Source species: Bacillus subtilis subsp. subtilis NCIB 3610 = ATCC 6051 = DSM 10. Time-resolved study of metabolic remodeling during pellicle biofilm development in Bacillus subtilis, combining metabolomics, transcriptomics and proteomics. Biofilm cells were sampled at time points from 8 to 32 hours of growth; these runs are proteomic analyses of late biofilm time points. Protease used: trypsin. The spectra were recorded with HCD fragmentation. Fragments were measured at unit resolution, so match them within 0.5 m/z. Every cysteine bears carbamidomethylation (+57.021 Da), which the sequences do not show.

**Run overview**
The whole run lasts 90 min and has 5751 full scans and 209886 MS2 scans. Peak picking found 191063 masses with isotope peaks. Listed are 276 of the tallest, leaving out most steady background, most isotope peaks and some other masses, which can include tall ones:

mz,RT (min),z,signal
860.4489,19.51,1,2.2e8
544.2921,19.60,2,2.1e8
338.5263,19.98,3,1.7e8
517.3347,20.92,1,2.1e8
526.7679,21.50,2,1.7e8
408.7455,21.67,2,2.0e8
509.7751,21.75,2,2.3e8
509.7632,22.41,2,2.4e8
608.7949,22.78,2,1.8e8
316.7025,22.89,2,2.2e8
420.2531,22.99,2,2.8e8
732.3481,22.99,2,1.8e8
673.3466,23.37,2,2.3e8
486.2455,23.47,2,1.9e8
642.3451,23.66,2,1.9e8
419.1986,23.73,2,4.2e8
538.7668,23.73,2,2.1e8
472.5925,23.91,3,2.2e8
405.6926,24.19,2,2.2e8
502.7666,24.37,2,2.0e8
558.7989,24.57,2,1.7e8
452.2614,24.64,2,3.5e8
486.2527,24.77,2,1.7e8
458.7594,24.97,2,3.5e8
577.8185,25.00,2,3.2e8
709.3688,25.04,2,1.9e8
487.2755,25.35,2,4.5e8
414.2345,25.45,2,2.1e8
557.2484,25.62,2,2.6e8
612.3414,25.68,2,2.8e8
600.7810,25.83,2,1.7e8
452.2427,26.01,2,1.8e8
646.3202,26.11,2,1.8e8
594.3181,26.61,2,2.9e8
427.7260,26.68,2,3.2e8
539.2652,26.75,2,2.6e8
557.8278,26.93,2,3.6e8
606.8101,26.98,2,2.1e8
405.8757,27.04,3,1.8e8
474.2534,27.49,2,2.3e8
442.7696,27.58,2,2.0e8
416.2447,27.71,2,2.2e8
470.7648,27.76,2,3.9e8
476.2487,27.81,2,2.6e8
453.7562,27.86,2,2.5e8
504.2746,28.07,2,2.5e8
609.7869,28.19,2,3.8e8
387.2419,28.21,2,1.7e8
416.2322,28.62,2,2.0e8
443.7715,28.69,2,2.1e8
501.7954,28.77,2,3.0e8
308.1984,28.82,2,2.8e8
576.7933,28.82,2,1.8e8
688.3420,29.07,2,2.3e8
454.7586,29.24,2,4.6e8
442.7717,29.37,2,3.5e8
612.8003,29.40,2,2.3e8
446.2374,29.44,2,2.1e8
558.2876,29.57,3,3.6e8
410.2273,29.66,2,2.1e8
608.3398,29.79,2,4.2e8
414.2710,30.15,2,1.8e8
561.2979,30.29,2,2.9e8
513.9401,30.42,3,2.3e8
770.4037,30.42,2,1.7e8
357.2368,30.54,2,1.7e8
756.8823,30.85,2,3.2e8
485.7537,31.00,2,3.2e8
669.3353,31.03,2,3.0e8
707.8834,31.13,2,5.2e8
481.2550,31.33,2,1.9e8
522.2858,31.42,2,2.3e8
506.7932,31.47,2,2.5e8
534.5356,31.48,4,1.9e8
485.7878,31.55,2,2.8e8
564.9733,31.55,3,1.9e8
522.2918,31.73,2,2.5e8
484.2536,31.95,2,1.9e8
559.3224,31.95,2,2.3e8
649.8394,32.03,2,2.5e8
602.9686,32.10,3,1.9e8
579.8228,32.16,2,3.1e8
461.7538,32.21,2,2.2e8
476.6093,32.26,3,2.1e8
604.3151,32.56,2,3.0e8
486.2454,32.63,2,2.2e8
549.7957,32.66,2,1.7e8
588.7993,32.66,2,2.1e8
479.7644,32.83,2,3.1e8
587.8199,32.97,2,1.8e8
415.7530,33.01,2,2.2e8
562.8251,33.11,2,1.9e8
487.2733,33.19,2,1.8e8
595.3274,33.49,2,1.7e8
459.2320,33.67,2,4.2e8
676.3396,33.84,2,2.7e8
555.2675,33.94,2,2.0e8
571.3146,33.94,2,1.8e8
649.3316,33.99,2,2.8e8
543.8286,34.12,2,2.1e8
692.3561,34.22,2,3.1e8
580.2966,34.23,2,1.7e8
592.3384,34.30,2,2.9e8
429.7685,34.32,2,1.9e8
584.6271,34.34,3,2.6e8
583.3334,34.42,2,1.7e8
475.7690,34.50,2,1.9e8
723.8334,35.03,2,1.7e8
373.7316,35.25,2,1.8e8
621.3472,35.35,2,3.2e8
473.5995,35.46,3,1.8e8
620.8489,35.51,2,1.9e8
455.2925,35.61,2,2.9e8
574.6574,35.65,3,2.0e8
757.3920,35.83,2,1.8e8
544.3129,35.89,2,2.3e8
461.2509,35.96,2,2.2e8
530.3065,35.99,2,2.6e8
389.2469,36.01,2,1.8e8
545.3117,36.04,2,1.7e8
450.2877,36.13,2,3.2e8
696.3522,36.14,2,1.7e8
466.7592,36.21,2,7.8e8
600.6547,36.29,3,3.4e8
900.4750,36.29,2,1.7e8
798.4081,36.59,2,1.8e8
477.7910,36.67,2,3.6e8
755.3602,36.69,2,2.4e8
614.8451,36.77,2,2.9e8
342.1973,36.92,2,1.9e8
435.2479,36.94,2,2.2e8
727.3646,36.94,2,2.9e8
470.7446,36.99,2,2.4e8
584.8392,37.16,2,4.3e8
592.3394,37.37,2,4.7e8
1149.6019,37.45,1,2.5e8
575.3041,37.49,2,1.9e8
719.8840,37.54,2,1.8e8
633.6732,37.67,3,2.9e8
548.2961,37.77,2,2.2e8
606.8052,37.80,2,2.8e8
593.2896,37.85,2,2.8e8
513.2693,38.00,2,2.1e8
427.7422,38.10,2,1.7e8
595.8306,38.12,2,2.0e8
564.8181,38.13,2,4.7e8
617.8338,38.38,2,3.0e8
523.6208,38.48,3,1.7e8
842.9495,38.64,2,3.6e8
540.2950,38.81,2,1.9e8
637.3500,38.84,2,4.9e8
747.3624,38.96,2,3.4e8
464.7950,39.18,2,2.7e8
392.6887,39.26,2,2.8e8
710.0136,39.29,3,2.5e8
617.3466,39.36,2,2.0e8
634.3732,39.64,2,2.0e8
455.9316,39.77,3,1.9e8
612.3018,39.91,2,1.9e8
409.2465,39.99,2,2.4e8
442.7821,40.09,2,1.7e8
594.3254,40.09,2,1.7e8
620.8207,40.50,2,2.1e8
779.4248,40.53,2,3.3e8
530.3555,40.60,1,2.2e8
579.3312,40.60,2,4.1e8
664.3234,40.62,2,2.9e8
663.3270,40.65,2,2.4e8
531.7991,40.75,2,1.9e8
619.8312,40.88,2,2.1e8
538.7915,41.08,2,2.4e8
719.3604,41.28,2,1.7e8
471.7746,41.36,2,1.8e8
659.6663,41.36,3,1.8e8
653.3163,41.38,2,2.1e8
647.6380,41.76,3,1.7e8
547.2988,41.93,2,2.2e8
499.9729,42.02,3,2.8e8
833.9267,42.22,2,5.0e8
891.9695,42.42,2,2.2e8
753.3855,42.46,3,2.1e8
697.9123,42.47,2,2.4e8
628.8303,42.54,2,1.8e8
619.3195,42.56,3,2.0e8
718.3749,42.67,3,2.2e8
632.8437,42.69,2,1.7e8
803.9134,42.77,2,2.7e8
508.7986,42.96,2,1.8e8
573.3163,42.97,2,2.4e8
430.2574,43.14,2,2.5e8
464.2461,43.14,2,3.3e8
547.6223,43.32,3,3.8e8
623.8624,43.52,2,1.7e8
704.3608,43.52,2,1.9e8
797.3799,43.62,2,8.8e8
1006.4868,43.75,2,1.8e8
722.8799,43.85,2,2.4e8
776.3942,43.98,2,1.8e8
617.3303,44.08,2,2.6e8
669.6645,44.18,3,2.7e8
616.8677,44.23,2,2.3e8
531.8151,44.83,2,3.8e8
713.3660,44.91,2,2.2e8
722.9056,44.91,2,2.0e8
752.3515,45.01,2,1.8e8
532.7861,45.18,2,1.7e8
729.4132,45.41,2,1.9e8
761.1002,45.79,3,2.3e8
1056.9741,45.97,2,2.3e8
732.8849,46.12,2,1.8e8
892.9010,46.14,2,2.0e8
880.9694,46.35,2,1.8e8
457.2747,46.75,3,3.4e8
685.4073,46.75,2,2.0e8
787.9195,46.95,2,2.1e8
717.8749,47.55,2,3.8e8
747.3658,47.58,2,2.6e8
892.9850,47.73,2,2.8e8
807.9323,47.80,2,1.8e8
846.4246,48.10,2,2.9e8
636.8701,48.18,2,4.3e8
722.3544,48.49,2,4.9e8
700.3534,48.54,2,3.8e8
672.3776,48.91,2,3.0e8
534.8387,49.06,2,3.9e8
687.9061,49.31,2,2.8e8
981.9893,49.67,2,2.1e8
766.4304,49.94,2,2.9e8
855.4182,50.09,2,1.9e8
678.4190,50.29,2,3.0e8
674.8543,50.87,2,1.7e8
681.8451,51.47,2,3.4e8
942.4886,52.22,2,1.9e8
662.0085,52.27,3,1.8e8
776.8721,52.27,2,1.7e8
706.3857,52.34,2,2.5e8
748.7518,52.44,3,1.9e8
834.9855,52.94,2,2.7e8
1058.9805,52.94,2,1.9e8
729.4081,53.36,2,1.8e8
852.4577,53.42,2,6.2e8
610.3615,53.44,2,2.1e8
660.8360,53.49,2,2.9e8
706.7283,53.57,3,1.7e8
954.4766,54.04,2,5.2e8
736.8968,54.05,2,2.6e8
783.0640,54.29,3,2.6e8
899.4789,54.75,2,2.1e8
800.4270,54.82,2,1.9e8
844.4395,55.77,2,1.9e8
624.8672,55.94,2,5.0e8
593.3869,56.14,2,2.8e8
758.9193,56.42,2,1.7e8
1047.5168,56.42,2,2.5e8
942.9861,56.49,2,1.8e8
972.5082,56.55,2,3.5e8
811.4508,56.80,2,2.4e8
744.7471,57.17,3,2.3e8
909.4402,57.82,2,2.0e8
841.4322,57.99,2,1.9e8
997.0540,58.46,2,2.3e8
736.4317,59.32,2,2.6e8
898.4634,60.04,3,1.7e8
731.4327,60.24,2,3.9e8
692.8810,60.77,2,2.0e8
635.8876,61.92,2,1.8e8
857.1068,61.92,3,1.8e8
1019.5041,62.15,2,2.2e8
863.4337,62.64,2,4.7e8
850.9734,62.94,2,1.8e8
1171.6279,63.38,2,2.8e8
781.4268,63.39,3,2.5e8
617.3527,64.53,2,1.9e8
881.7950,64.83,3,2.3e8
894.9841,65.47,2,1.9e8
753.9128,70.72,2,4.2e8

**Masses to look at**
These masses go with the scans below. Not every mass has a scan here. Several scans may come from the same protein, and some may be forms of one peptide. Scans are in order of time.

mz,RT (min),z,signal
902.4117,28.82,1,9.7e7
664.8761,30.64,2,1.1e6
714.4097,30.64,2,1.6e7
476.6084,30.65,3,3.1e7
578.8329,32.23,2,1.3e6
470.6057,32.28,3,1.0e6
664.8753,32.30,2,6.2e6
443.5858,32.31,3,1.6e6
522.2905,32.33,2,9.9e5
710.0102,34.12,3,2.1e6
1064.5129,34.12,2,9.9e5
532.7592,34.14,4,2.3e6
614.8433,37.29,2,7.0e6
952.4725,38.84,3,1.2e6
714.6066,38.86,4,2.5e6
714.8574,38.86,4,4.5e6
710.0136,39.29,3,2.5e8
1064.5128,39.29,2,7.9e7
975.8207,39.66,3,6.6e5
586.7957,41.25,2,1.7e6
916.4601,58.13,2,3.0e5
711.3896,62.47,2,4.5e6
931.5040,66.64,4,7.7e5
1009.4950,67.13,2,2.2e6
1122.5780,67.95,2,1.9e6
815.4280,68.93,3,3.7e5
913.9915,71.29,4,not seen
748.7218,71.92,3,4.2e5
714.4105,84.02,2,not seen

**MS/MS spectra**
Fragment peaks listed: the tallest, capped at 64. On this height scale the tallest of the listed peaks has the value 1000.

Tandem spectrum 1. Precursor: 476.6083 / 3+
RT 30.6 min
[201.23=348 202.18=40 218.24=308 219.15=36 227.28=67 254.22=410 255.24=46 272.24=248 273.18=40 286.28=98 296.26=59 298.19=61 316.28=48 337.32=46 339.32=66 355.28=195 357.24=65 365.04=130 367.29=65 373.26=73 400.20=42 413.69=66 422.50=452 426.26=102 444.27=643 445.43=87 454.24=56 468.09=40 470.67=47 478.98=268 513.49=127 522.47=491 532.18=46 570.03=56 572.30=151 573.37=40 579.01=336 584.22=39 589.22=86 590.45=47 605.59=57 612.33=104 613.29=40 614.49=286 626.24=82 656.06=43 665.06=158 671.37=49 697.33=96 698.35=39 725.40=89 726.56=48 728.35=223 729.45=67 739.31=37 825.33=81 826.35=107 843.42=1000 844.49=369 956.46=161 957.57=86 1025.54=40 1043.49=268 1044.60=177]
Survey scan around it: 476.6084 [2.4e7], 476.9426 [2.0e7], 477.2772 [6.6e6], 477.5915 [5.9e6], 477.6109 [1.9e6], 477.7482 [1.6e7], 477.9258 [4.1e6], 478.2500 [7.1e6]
Peak labels:
218.24 y2
444.27 y4
572.30 y5
671.37 y6
728.35 y7
365.04 y7 2+
843.42 y8
422.50 y8 2+
956.46 y9
478.98 y9 2+
1043.49 y10
522.47 y10 2+
579.01 y11 2+
614.49 y12 2+
665.06 y13 2+
201.23 b2
272.24 b3
426.26 y4-H2O
826.35 y8-NH3
1025.54 y10-H2O
513.49 y10-H2O 2+
367.29 b4-H2O
454.24 b5-H2O
357.24 a4
445.43 y4 M+1
573.37 y5 M+1
729.45 y7 M+1
844.49 y8 M+1
957.57 y9 M+1
1044.60 y10 M+1
Putative IDs:
- VTALSIDGVKPEAK: confident

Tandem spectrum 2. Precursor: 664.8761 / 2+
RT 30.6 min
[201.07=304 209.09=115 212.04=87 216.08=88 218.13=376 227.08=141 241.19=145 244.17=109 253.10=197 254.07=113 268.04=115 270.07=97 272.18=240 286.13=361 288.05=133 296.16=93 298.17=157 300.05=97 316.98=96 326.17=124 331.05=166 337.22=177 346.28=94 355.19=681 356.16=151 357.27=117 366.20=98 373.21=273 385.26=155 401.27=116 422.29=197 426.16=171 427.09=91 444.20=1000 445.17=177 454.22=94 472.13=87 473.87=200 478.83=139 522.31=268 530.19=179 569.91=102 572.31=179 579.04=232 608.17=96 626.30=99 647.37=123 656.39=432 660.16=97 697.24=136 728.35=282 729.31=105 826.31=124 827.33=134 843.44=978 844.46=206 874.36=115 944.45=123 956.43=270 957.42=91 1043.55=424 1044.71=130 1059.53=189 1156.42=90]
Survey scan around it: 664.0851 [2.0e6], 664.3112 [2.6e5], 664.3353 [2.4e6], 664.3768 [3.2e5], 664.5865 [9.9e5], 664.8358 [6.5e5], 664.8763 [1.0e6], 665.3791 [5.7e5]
Relative to scan 1, this peptide measures about 99.07 Da lighter. The two peak together, so the shorter may have broken off the longer in the ion source. The peaks in common include scan 1's y7, y8, y8 2+, y9, y9 2+, y10, y10 2+ and y11 2+.
Peak labels:
218.13 y2
444.20 y4
572.31 y5
728.35 y7
843.44 y8
422.29 y8 2+
956.43 y9
478.83 y9 2+
1043.55 y10
522.31 y10 2+
579.04 y11 2+
286.13 b3
373.21 b4
201.07 y2-NH3
426.16 y4-H2O
268.04 b3-H2O
355.19 b4-H2O
356.16 b4-H2O M+1
445.17 y4 M+1
729.31 y7 M+1
844.46 y8 M+1
957.42 y9 M+1
1044.71 y10 M+1
Putative IDs:
- TALSIDGVKPEAK: confident

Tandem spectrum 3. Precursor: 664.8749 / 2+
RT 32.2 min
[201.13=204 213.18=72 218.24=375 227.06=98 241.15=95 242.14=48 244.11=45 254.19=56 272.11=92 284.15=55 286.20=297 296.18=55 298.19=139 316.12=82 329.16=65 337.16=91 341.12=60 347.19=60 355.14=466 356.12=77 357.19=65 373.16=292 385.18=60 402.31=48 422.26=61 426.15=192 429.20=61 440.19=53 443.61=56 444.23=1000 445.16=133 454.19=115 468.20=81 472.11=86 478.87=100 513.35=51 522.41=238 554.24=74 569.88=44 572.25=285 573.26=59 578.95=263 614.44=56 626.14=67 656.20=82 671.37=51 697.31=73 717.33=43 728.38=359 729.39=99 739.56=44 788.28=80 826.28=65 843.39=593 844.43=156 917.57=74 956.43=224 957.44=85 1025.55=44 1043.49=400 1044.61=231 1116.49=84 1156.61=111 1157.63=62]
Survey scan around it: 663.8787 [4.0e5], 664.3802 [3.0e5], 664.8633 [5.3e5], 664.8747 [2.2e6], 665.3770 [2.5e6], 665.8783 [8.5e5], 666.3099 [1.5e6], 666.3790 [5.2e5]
The same precursor as scan 2, but 2 min later. Recurring here: scan 2's y7, y8, y8 2+, y9, y9 2+, y10, y10 2+ and y11 2+.
Peak labels:
218.24 y2
347.19 y3
444.23 y4
572.25 y5
671.37 y6
728.38 y7
843.39 y8
422.26 y8 2+
956.43 y9
478.87 y9 2+
1043.49 y10
522.41 y10 2+
1156.61 y11
578.95 y11 2+
614.44 y12 2+
286.20 b3
373.16 b4
201.13 y2-NH3
329.16 y3-H2O
426.15 y4-H2O
554.24 y5-H2O
1025.55 y10-H2O
355.14 b4-H2O
468.20 b5-H2O
356.12 b4-H2O M+1
445.16 y4 M+1
729.39 y7 M+1
844.43 y8 M+1
957.44 y9 M+1
1044.61 y10 M+1
1157.63 y11 M+1
Putative IDs:
- TALSIDGVKPEAK: confident

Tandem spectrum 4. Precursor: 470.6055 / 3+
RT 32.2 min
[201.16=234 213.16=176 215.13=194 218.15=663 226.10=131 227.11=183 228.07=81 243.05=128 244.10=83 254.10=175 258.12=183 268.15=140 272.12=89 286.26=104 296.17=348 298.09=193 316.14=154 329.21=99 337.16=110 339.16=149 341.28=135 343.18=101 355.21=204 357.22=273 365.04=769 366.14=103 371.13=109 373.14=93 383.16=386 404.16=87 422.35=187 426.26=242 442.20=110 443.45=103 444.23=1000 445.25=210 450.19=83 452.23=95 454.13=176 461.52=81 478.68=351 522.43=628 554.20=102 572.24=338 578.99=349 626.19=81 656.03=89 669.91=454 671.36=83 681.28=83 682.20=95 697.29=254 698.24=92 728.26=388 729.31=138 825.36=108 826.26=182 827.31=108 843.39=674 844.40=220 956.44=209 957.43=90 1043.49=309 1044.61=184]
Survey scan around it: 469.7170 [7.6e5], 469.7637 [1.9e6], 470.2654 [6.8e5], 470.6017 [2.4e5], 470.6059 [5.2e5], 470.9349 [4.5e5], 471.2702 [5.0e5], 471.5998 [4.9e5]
Against scan 1, this peptide measures about 18.01 Da lighter. Shared peaks include scan 1's y7 2+, y8, y8 2+, y9, y9 2+, y10, y10 2+ and y11 2+. Moved by the same mass, divided by the ion's charge: that scan's b3 to 254.10, y13 2+ to 656.03.
Peak labels:
218.15 y2
444.23 y4
572.24 y5
671.36 y6
728.26 y7
365.04 y7 2+
843.39 y8
422.35 y8 2+
956.44 y9
478.68 y9 2+
1043.49 y10
522.43 y10 2+
578.99 y11 2+
656.03 y13 2+
254.10 b3
454.13 b5
226.10 a3
339.16 a4
445.25 y4 M+1
729.31 y7 M+1
844.40 y8 M+1
957.43 y9 M+1
1044.61 y10 M+1
Putative IDs:
- VT[-18.0106]ALSIDGVKPEAK: likely

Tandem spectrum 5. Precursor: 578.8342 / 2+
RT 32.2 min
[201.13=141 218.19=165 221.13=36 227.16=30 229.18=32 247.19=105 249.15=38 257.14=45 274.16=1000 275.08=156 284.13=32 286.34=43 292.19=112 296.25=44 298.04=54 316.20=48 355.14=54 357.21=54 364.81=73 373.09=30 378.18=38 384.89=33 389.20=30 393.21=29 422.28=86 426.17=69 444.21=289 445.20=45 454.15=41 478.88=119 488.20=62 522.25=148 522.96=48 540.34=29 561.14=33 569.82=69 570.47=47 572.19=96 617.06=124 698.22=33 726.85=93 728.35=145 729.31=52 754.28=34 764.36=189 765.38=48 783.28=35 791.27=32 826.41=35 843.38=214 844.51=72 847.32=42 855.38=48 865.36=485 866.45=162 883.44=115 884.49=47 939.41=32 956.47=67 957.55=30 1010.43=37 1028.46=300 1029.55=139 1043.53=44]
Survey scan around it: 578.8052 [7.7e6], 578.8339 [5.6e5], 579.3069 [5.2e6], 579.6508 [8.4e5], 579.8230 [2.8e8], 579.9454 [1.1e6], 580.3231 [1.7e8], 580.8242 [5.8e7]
Relative to scan 3, this peptide measures about 172.08 Da lighter. The peaks in common include that scan's y5, y7, y8, y8 2+, y9, y9 2+, y10 and y10 2+. Shifted by that mass: that scan's b4 to 201.13 (b2 here).
Peak labels:
218.19 y2
444.21 y4
572.19 y5
728.35 y7
364.81 y7 2+
843.38 y8
422.28 y8 2+
956.47 y9
478.88 y9 2+
1043.53 y10
522.25 y10 2+
201.13 b2
1010.43 b10
426.17 y4-H2O
826.41 y8-NH3
296.25 b3-H2O
569.82 precursor-H2O 2+
445.20 y4 M+1
729.31 y7 M+1
844.51 y8 M+1
957.55 y9 M+1
Putative IDs:
- LSIDGVKPEAK: confident

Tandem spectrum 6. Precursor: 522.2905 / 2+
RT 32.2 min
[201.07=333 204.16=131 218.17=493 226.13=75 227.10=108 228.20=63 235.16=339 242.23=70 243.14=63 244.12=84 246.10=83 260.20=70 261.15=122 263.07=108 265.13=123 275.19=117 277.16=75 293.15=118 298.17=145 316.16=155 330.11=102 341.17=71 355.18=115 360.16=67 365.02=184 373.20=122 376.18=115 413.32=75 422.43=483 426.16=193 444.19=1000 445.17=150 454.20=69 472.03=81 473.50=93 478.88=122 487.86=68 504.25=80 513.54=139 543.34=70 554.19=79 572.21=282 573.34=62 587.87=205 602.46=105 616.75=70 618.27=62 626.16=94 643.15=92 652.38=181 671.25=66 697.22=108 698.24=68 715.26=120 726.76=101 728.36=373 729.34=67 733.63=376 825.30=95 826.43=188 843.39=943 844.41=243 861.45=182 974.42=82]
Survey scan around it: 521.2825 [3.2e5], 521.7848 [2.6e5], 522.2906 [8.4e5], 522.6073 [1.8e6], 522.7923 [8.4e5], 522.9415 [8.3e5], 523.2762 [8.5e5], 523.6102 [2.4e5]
Compared with scan 5, this peptide measures about 113.09 Da lighter. Recurring here: scan 5's y2, y4, y5, y7, y8, y8 2+ and y9 2+.
Peak labels:
218.17 y2
444.19 y4
572.21 y5
671.25 y6
728.36 y7
843.39 y8
422.43 y8 2+
478.88 y9 2+
201.07 b2
316.16 b3
373.20 b4
472.03 b5
697.22 b7
826.43 b8
330.11 y3-NH3
426.16 y4-H2O
554.19 y5-H2O
825.30 y8-H2O
298.17 b3-H2O
355.18 b4-H2O
454.20 b5-H2O
513.54 precursor-H2O 2+
445.17 y4 M+1
573.34 y5 M+1
729.34 y7 M+1
844.41 y8 M+1
Putative IDs:
- SIDGVKPEAK: confident

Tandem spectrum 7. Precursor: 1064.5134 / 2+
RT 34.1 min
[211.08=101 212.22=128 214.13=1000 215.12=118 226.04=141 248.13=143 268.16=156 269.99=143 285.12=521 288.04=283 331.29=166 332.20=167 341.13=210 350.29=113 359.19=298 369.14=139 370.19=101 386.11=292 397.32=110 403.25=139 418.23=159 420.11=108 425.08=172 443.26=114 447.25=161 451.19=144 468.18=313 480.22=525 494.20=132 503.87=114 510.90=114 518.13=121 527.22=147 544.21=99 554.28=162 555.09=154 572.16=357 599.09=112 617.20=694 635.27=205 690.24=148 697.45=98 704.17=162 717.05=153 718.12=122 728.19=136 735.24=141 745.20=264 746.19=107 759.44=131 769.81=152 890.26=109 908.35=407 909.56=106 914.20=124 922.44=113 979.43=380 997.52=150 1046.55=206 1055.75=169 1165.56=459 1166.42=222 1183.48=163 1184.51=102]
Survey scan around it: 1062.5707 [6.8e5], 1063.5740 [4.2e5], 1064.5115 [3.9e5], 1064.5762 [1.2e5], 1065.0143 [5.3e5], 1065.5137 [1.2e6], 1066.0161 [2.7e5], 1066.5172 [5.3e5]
Peak labels:
248.13 y2
635.27 y5
997.52 y8
1183.48 y9
697.45 y11 2+
922.44 y15 2+
214.13 b2
285.12 b3
386.11 b4
443.26 b5
572.16 b6
735.24 b7
480.22 y4-H2O
908.35 y7-H2O
979.43 y8-H2O
268.16 b3-NH3
369.14 b4-NH3
425.08 b5-H2O
554.28 b6-H2O
544.21 a6
1055.75 precursor-H2O 2+
Putative IDs:
- NVATGEYPIWAYQHSYTK: confident

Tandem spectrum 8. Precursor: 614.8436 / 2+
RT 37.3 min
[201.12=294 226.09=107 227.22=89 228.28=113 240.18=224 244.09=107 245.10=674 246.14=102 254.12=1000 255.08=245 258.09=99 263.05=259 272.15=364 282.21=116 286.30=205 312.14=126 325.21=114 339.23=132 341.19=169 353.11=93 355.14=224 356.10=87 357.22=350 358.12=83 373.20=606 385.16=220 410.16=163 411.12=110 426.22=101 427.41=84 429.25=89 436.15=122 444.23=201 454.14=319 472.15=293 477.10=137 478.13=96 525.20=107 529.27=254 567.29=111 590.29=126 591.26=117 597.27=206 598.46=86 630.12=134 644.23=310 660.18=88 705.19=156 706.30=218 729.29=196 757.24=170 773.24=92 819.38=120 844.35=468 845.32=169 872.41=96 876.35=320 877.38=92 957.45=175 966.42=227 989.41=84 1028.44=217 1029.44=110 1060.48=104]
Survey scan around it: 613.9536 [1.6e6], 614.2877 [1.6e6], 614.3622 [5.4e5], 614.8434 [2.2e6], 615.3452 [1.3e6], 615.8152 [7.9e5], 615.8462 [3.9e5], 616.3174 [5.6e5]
Compared with scan 1, the neutral mass is about 199.13 Da lighter. Shared peaks include that scan's b2 and b3. Shifted by that mass: that scan's y4 to 245.10 (y2 here), y5 to 373.20 (y3 here), y7 to 529.27 (y5 here), y8 to 644.23 (y6 here), y10 to 844.35 (y8 here).
Peak labels:
245.10 y2
373.20 y3
529.27 y5
644.23 y6
844.35 y8
957.45 y9
1028.44 y10
201.12 b2
272.15 b3
385.16 b4
355.14 y3-H2O
254.12 b3-H2O
454.14 b5-H2O
567.29 b6-H2O
966.42 b10-H2O
244.09 a3
357.22 a4
444.23 a5
472.15 y4 or b5
757.24 y7 or b8
845.32 y8 M+1
1029.44 y10 M+1
Putative IDs:
- VTALSIDGVKPE: confident

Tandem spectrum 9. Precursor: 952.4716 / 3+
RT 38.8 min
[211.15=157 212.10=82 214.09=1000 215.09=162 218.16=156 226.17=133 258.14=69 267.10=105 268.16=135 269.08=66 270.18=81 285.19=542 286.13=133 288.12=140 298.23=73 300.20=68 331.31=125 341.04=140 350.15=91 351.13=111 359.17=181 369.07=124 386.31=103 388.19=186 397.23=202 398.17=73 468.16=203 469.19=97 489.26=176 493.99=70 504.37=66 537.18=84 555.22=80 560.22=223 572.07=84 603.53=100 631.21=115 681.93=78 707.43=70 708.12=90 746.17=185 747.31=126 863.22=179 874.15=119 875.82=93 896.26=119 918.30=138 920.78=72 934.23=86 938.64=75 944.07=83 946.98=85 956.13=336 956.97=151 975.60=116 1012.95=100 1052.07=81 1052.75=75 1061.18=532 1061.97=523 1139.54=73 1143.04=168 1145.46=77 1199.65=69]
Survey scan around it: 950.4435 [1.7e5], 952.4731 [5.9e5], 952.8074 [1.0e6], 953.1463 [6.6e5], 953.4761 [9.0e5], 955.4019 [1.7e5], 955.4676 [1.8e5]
Against scan 7, the neutral mass is about 727.38 Da heavier. The peaks in common include that scan's b2, b3 and b4. Moved by the same mass, divided by the ion's charge: scan 7's y2 to 975.60 (y10 here), y11 2+ to 1061.18 (y19 2+ here).
Peak labels:
218.16 y2
331.31 y3
388.19 y4
489.26 y5
560.22 y6
975.60 y10
681.93 y13 2+
863.22 y16 2+
956.13 y17 2+
1012.95 y18 2+
1061.18 y19 2+
1143.04 y20 2+
214.09 b2
285.19 b3
386.31 b4
1052.07 y19-H2O 2+
267.10 b3-H2O
268.16 b3-NH3
555.22 b6-NH3
1139.54 b20-H2O 2+
746.17 y14 2+ or y8
Putative IDs:
- NVATGEYPIWAYQHSYTKGEATGLAK: confident

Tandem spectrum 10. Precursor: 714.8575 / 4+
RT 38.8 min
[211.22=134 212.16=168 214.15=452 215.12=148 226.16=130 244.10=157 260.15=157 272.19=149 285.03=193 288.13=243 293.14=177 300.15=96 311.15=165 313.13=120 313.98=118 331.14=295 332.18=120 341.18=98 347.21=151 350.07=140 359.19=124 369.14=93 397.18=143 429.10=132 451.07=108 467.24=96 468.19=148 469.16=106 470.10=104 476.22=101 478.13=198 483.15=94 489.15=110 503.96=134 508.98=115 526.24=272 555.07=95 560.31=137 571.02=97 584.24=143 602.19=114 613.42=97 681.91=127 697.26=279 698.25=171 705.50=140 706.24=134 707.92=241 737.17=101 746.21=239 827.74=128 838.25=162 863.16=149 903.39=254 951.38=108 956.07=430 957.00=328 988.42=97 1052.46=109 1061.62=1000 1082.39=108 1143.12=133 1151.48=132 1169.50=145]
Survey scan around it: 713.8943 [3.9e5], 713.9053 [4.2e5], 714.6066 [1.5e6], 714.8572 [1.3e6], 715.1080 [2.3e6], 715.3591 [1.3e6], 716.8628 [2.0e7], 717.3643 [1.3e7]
Peak labels:
331.14 y3
489.15 y5
560.31 y6
613.42 y12 2+
681.91 y13 2+
863.16 y16 2+
956.07 y17 2+
214.15 b2
285.03 b3
313.13 y3-H2O
369.14 b4-NH3
746.21 y8 or y14 2+
Putative IDs:
- NVATGEYPIWAYQHSYTKGEATGLAK as its M+1 isotope: probable
- NVATGEYPIWAYQ[+0.9840]HSYTKGEATGLAK: unlikely
Deamidation and a 13C precursor both add about 1 Da.

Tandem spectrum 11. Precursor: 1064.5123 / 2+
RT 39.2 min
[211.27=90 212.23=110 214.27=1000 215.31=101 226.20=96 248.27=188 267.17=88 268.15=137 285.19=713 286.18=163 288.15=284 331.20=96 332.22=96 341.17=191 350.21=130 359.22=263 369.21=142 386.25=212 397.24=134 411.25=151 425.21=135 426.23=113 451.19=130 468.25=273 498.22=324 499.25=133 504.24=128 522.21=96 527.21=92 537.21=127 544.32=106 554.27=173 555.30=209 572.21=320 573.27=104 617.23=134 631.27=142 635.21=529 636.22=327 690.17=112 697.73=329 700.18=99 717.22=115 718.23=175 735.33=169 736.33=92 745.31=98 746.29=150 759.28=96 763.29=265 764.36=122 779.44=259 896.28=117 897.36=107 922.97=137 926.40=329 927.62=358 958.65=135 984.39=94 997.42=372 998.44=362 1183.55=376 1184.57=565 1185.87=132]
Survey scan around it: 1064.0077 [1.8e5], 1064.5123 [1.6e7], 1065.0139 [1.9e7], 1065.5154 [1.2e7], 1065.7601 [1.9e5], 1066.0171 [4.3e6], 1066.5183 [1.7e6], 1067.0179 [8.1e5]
Same precursor as scan 7, but 5 min later. Recurring here: scan 7's b4, b6, b7, y2, y5, y8, y9 and y11 2+.
Peak labels:
248.27 y2
411.25 y3
498.22 y4
635.21 y5
763.29 y6
926.40 y7
997.42 y8
1183.55 y9
697.73 y11 2+
214.27 b2
285.19 b3
386.25 b4
572.21 b6
735.33 b7
745.31 y6-H2O
746.29 y6-NH3
267.17 b3-H2O
268.15 b3-NH3
369.21 b4-NH3
425.21 b5-H2O
554.27 b6-H2O
555.30 b6-NH3
717.22 b7-H2O
718.23 b7-NH3
1184.57 b11-H2O
544.32 a6
499.25 y4 M+1
573.27 b6 M+1
736.33 b7 M+1
764.36 y6 M+1
Putative IDs:
- NVATGEYPIWAYQHSYTK: confident

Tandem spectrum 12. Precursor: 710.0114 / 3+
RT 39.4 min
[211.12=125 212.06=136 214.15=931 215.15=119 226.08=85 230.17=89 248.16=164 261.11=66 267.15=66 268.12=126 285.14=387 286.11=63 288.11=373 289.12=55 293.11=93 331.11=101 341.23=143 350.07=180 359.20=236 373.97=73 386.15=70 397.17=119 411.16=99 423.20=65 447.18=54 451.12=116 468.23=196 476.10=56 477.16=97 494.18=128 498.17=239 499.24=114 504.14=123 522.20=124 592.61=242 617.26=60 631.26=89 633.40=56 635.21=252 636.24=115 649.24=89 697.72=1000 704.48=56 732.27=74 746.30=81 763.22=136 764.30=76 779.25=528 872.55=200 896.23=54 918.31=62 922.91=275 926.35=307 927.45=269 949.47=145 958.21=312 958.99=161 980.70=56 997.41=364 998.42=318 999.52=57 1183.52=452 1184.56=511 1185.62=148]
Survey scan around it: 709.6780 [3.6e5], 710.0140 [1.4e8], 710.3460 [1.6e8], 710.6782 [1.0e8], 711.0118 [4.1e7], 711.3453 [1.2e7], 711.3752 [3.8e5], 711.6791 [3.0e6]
The same neutral mass as scan 7, at another charge, but 5 min later. Shared peaks include that scan's b3, b4, y2, y5, y8, y9, y11 2+ and y15 2+.
Peak labels:
248.16 y2
411.16 y3
498.17 y4
635.21 y5
763.22 y6
926.35 y7
997.41 y8
1183.52 y9
649.24 y10 2+
697.72 y11 2+
779.25 y12 2+
922.91 y15 2+
958.21 y16 2+
214.15 b2
285.14 b3
386.15 b4
230.17 y2-H2O
617.26 y5-H2O
746.30 y6-NH3
267.15 b3-H2O
268.12 b3-NH3
1184.56 b11-H2O
592.61 y9 2+ or b11-H2O 2+
636.24 y5 M+1
764.30 y6 M+1
1185.62 b11-H2O M+1
Putative IDs:
- NVATGEYPIWAYQHSYTK: confident

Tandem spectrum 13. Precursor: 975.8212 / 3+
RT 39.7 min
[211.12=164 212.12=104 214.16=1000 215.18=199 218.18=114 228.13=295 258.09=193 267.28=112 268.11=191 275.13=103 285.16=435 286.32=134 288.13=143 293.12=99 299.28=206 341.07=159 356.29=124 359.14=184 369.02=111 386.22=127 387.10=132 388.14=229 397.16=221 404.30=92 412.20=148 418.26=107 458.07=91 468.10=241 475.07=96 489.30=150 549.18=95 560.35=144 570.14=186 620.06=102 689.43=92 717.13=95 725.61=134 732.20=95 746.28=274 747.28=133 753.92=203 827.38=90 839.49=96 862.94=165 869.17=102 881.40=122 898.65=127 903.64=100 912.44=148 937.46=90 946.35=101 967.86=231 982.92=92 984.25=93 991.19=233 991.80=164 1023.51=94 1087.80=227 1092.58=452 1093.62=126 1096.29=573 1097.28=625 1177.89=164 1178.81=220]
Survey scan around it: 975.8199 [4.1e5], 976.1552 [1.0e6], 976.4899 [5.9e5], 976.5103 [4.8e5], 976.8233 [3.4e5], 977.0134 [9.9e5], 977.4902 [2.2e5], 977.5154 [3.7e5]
Peak labels: no assignments
Putative IDs: unidentified

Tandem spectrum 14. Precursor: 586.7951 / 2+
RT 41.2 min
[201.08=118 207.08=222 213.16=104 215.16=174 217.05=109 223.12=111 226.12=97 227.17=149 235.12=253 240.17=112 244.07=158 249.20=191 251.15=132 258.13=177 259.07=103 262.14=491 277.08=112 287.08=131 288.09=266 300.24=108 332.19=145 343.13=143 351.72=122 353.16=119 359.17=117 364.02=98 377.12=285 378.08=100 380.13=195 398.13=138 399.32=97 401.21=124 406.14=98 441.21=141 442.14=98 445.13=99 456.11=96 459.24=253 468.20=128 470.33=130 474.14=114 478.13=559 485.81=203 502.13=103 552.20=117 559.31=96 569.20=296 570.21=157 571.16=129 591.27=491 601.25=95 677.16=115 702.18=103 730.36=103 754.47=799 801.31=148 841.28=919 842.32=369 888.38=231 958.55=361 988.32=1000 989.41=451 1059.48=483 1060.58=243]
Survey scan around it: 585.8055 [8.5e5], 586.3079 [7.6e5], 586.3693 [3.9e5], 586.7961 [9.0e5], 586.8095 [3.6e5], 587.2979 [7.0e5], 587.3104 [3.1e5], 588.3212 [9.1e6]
Peak labels:
262.14 y2
377.12 y3
478.13 y4
591.27 y5
754.47 y6
841.28 y7
988.32 y8
1059.48 y9
332.19 b3
244.07 y2-H2O
359.17 y3-H2O
401.21 b4-H2O
378.08 y3 M+1
842.32 y7 M+1
989.41 y8 M+1
1060.58 y9 M+1
Putative IDs:
- LAFSYLTDDK: confident

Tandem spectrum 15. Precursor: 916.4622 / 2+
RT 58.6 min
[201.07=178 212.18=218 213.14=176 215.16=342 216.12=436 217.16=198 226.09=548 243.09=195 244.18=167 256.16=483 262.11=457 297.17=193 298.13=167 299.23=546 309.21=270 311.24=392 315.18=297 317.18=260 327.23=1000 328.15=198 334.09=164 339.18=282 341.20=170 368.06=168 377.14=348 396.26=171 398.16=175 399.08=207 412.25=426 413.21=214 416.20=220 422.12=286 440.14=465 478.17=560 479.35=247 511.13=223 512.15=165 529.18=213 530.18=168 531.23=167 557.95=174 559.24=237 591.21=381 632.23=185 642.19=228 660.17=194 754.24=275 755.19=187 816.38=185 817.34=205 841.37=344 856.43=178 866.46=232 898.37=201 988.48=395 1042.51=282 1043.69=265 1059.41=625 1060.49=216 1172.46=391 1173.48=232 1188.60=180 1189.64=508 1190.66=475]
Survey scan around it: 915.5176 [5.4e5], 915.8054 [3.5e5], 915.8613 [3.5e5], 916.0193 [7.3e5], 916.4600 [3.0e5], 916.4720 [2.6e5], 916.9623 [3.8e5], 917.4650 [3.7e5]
Against scan 14, this peptide measures about 659.33 Da heavier. The peaks in common include that scan's y2, y3, y4, y5, y6, y7, y8 and y9.
Peak labels:
262.11 y2
377.14 y3
478.17 y4
591.21 y5
754.24 y6
841.37 y7
988.48 y8
1059.41 y9
1172.46 y10
817.34 y15 2+
256.16 b3
327.23 b4
440.14 b5
660.17 b7
1042.51 y9-NH3
309.21 b4-H2O
422.12 b5-H2O
642.19 b7-H2O
412.25 a5
632.23 a7
1173.48 y10 M+1
Putative IDs:
- TPGAIGYLAFSYLTDDK: confident

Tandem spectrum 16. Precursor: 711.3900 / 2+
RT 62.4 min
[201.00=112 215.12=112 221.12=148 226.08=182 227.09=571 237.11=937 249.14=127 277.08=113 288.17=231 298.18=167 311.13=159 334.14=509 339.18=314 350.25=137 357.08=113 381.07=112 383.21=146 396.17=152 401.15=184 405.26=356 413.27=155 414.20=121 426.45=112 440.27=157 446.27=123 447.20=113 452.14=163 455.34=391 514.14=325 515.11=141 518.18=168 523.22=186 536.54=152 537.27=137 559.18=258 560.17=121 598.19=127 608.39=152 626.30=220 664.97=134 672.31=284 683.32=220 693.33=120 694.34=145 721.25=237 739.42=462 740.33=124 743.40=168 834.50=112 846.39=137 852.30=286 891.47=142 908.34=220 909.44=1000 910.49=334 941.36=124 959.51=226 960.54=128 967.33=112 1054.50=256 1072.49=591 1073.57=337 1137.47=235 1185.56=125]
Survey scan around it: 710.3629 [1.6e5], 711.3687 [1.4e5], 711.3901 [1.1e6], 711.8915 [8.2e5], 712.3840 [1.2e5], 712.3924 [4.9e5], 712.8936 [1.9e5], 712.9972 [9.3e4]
Peak labels:
237.11 y2
350.25 y3
683.32 y6
908.34 y9
227.09 b2
298.18 b3
413.27 b4
514.14 b5
739.42 b8
852.30 b9
909.44 b10
1072.49 b11
1185.56 b12
721.25 b8-H2O
834.50 b9-H2O
891.47 b10-H2O
1054.50 b11-H2O
515.11 b5 M+1
740.33 b8 M+1
910.49 b10 M+1
1073.57 b11 M+1
Putative IDs:
- IIADTPGAIGYLAF: confident

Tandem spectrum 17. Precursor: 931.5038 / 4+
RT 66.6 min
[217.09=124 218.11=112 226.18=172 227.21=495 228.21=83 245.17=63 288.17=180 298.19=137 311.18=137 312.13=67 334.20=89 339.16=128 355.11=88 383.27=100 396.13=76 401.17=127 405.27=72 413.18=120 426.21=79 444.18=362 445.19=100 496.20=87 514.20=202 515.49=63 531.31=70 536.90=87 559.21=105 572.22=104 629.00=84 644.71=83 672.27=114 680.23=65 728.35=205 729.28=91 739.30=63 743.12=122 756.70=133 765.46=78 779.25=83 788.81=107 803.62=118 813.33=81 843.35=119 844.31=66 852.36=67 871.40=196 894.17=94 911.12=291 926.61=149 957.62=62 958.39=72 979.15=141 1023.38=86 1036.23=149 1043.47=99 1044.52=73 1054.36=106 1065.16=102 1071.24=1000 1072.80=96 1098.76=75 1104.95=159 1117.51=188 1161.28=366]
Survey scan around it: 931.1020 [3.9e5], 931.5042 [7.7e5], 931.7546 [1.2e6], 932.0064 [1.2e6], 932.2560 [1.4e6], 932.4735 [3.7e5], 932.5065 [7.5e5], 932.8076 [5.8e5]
Against scan 1, the neutral mass is about 2295.18 Da heavier. Shared peaks include that scan's y2, y4, y5, y7, y8 and y10.
Peak labels:
218.11 y2
444.18 y4
572.22 y5
728.35 y7
843.35 y8
1043.47 y10
979.15 y18 2+
1117.51 y20 2+
227.21 b2
298.19 b3
413.18 b4
514.20 b5
739.30 b8
852.36 b9
426.21 y4-H2O
396.13 b4-NH3
496.20 b5-H2O
445.19 y4 M+1
729.28 y7 M+1
844.31 y8 M+1
Putative IDs:
- IIADTPGAIGYLAFSYLTDDK[+70.0419]VTALSIDGVKPEAK: likely

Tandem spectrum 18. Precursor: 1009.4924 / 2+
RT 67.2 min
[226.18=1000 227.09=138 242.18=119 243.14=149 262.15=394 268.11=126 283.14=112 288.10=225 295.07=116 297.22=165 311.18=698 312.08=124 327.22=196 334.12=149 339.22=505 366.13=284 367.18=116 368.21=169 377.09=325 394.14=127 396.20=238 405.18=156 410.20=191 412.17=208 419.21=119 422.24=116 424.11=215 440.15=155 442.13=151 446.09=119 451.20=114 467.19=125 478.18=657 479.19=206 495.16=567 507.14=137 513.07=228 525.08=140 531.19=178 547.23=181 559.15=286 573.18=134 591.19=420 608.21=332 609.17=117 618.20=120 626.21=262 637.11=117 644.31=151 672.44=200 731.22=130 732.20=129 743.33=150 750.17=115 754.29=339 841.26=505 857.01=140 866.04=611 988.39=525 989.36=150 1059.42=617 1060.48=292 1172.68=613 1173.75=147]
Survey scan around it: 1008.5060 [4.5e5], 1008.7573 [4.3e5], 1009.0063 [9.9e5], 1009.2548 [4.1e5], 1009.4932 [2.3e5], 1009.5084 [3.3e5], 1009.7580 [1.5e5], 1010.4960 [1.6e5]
Compared with scan 15, the neutral mass is about 186.06 Da heavier. The peaks in common include that scan's y3, y4, y5, y6, y7, y8, y9 and y10. Shifted by that mass: that scan's b3 to 442.13 (b5 here), b4 to 513.07 (b6 here), b5 to 626.21 (b7 here).
Peak labels:
262.15 y2
377.09 y3
478.18 y4
591.19 y5
754.29 y6
841.26 y7
988.39 y8
1059.42 y9
1172.68 y10
866.04 y16 2+
288.10 b3
442.13 b5
513.07 b6
626.21 b7
573.18 y5-H2O
424.11 b5-H2O
495.16 b6-H2O
608.21 b7-H2O
479.19 y4 M+1
609.17 b7-H2O M+1
989.36 y8 M+1
1060.48 y9 M+1
1173.75 y10 M+1
Putative IDs:
- ADTPGAIGYLAFSYLTDDK: confident

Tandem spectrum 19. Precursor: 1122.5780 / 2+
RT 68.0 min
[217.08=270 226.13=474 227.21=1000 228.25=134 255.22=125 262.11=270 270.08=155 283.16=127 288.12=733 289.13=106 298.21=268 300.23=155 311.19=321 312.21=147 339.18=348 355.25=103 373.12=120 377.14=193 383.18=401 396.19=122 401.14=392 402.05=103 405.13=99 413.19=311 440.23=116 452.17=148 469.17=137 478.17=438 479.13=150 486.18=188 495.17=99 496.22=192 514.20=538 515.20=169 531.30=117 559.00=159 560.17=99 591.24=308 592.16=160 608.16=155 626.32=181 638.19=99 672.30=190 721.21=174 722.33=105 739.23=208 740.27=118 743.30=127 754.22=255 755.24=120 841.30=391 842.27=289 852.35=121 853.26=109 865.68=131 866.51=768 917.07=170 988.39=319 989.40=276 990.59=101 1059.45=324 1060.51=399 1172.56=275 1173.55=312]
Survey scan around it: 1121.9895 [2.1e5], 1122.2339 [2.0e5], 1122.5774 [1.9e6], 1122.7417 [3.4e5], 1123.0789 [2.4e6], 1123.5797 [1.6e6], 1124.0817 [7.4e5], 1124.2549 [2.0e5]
Compared with scan 18, this peptide measures about 226.17 Da heavier. Recurring here: scan 18's y3, y4, y5, y6, y7, y8, y9 and y10. Shifted by that mass: that scan's b3 to 514.20 (b5 here), b6 to 739.23 (b8 here), b7 to 852.35 (b9 here).
Peak labels:
262.11 y2
377.14 y3
478.17 y4
591.24 y5
754.22 y6
841.30 y7
988.39 y8
1059.45 y9
1172.56 y10
227.21 b2
298.21 b3
413.19 b4
514.20 b5
739.23 b8
852.35 b9
496.22 b5-H2O
270.08 a3
486.18 a5
479.13 y4 M+1
515.20 b5 M+1
592.16 y5 M+1
740.27 b8 M+1
755.24 y6 M+1
Putative IDs:
- IIADTPGAIGYLAFSYLTDDK: confident

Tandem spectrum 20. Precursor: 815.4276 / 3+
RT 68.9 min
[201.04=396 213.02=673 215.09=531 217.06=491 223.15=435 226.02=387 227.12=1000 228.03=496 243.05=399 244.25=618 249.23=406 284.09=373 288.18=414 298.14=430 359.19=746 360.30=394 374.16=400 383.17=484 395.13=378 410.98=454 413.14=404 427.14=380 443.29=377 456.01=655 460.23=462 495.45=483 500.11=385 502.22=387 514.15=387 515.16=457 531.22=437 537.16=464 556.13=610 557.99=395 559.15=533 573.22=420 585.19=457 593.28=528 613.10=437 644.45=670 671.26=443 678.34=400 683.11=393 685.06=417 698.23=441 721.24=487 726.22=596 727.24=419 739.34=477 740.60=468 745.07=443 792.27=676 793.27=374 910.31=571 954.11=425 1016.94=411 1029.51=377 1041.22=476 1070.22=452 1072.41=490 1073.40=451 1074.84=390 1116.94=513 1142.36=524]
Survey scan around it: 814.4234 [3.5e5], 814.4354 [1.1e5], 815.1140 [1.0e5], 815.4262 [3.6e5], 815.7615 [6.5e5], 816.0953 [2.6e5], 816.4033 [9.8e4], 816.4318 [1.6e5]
Compared with scan 19, this peptide measures about 200.12 Da heavier. The peaks in common include scan 19's b2, b3, b4, b5 and b8. Moved by the same mass: that scan's y4 to 678.34 (y6 here).
Peak labels:
678.34 y6
1016.94 y19 2+
227.12 b2
298.14 b3
413.14 b4
514.15 b5
739.34 b8
1072.41 b11
Putative IDs:
- IIADTPGAIGYLAFSYLTDDKVT: probable

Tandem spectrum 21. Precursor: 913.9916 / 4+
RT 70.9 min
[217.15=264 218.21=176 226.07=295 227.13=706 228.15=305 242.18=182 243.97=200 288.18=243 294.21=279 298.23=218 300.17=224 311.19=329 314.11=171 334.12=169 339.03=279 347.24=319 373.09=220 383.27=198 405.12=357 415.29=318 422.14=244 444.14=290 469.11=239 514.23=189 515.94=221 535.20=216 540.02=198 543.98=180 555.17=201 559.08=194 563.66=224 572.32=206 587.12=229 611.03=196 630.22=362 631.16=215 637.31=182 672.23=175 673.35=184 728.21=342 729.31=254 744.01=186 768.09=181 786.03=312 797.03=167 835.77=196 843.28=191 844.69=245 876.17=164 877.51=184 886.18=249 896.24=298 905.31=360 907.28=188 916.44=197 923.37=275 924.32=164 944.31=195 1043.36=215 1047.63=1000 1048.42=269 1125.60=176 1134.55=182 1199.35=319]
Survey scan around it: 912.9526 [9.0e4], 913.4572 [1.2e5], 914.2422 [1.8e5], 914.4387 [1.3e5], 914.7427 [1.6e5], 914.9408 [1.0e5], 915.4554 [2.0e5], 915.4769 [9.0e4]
Relative to scan 20, the neutral mass is about 1208.68 Da heavier. Shared peaks include scan 20's b2, b3 and b5.
Peak labels:
347.24 y3
444.14 y4
572.32 y5
728.21 y7
843.28 y8
422.14 y8 2+
1043.36 y10
944.31 y18 2+
1125.60 y21 2+
1199.35 y22 2+
1047.63 y30 3+
227.13 b2
298.23 b3
514.23 b5
555.17 y5-NH3
Putative IDs:
- IIADTPGAIGYLAFSYLTDDKVTALSIDGVKPEAK: probable

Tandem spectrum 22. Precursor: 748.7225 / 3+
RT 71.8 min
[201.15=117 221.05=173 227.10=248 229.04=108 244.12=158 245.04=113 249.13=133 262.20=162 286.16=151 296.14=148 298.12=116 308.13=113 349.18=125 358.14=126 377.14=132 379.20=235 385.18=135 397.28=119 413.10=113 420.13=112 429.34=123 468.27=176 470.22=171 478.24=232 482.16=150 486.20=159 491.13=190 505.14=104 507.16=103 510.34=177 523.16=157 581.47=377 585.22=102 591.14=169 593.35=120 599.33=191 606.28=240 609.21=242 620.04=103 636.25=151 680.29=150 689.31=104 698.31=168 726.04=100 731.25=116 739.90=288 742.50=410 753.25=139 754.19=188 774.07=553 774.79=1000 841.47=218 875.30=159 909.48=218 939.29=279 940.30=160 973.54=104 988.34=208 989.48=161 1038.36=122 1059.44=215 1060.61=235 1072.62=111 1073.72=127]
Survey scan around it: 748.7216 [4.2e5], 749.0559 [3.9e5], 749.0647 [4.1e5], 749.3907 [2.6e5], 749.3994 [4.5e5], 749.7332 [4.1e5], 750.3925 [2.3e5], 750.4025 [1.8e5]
Same neutral mass as scan 19, at another charge, but 4 min later. The peaks in common include that scan's y2, y3, y4, y5, y6, y7, y8 and y9.
Peak labels:
262.20 y2
377.14 y3
478.24 y4
591.14 y5
754.19 y6
841.47 y7
988.34 y8
1059.44 y9
753.25 y13 2+
227.10 b2
298.12 b3
413.10 b4
909.48 b10
1072.62 b11
244.12 y2-H2O
593.35 b12 2+ or b6-H2O
742.50 precursor-H2O 3+
989.48 y8 M+1
Putative IDs:
- IIADTPGAIGYLAFSYLTDDK: confident

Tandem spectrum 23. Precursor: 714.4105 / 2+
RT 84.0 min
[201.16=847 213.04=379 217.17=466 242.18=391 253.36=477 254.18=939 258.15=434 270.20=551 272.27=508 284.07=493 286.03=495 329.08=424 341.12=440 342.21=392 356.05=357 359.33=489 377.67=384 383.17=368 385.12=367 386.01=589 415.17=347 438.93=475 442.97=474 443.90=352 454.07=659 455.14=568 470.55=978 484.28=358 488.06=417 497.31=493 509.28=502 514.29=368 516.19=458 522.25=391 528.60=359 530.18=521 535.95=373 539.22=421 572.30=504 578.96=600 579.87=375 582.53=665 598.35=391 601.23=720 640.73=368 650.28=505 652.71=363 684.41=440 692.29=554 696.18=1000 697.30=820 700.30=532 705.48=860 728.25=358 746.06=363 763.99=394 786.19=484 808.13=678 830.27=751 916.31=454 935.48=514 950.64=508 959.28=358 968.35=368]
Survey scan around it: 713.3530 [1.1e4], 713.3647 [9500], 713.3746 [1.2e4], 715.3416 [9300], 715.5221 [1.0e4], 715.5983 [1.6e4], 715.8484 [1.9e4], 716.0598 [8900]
Same neutral mass as scan 1, in a different charge state, but 53 min later. The peaks in common include that scan's b2, b3, y5, y7 and y11 2+.
Peak labels:
572.30 y5
728.25 y7
578.96 y11 2+
201.16 b2
272.27 b3
385.12 b4
700.30 b7
705.48 precursor-H2O 2+
Putative IDs:
- VTALSIDGVKPEAK: probable

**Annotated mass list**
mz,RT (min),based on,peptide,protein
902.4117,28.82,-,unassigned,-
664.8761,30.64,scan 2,TALSIDGVKPEAK,pstS
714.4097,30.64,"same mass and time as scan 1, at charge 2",VTALSIDGVKPEAK,pstS
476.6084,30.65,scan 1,VTALSIDGVKPEAK,pstS
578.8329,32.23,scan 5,LSIDGVKPEAK,pstS
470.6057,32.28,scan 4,VT[-18.0106]ALSIDGVKPEAK (uncertain),"pstS, if the peptide is right"
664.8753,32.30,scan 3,TALSIDGVKPEAK,pstS
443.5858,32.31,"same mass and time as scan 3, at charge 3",TALSIDGVKPEAK,pstS
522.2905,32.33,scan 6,SIDGVKPEAK,pstS
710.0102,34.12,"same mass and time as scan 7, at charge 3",NVATGEYPIWAYQHSYTK,pstS
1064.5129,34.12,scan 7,NVATGEYPIWAYQHSYTK,pstS
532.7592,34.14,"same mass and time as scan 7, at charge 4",NVATGEYPIWAYQHSYTK,pstS
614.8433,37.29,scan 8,VTALSIDGVKPE,pstS
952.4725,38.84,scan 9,NVATGEYPIWAYQHSYTKGEATGLAK,pstS
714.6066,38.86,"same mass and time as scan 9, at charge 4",NVATGEYPIWAYQHSYTKGEATGLAK,pstS
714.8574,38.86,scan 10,NVATGEYPIWAYQHSYTKGEATGLAK as its M+1 isotope,pstS
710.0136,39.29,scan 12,NVATGEYPIWAYQHSYTK,pstS
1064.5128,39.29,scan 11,NVATGEYPIWAYQHSYTK,pstS
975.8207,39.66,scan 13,unassigned,-
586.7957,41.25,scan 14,LAFSYLTDDK,pstS
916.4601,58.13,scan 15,TPGAIGYLAFSYLTDDK,pstS
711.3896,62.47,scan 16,IIADTPGAIGYLAF,pstS
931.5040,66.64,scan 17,IIADTPGAIGYLAFSYLTDDK[+70.0419]VTALSIDGVKPEAK (uncertain),"pstS, if the peptide is right"
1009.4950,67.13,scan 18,ADTPGAIGYLAFSYLTDDK,pstS
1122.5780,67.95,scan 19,IIADTPGAIGYLAFSYLTDDK,pstS
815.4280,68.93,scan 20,IIADTPGAIGYLAFSYLTDDKVT,pstS
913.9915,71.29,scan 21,IIADTPGAIGYLAFSYLTDDKVTALSIDGVKPEAK,pstS
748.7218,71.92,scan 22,IIADTPGAIGYLAFSYLTDDK,pstS
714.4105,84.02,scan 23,VTALSIDGVKPEAK,pstS

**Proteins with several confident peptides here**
- Scans 1, 2, 3, 5, 6, 7, 8, 9, 10, 11, 12, 14, 15, 16, 18, 19, 20, 21, 22 and 23: 14 peptides of Phosphate-binding protein PstS (pstS, P46338). These scans cover residues 202-262 of its 300 residues. Scans 4 and 17 may belong here too.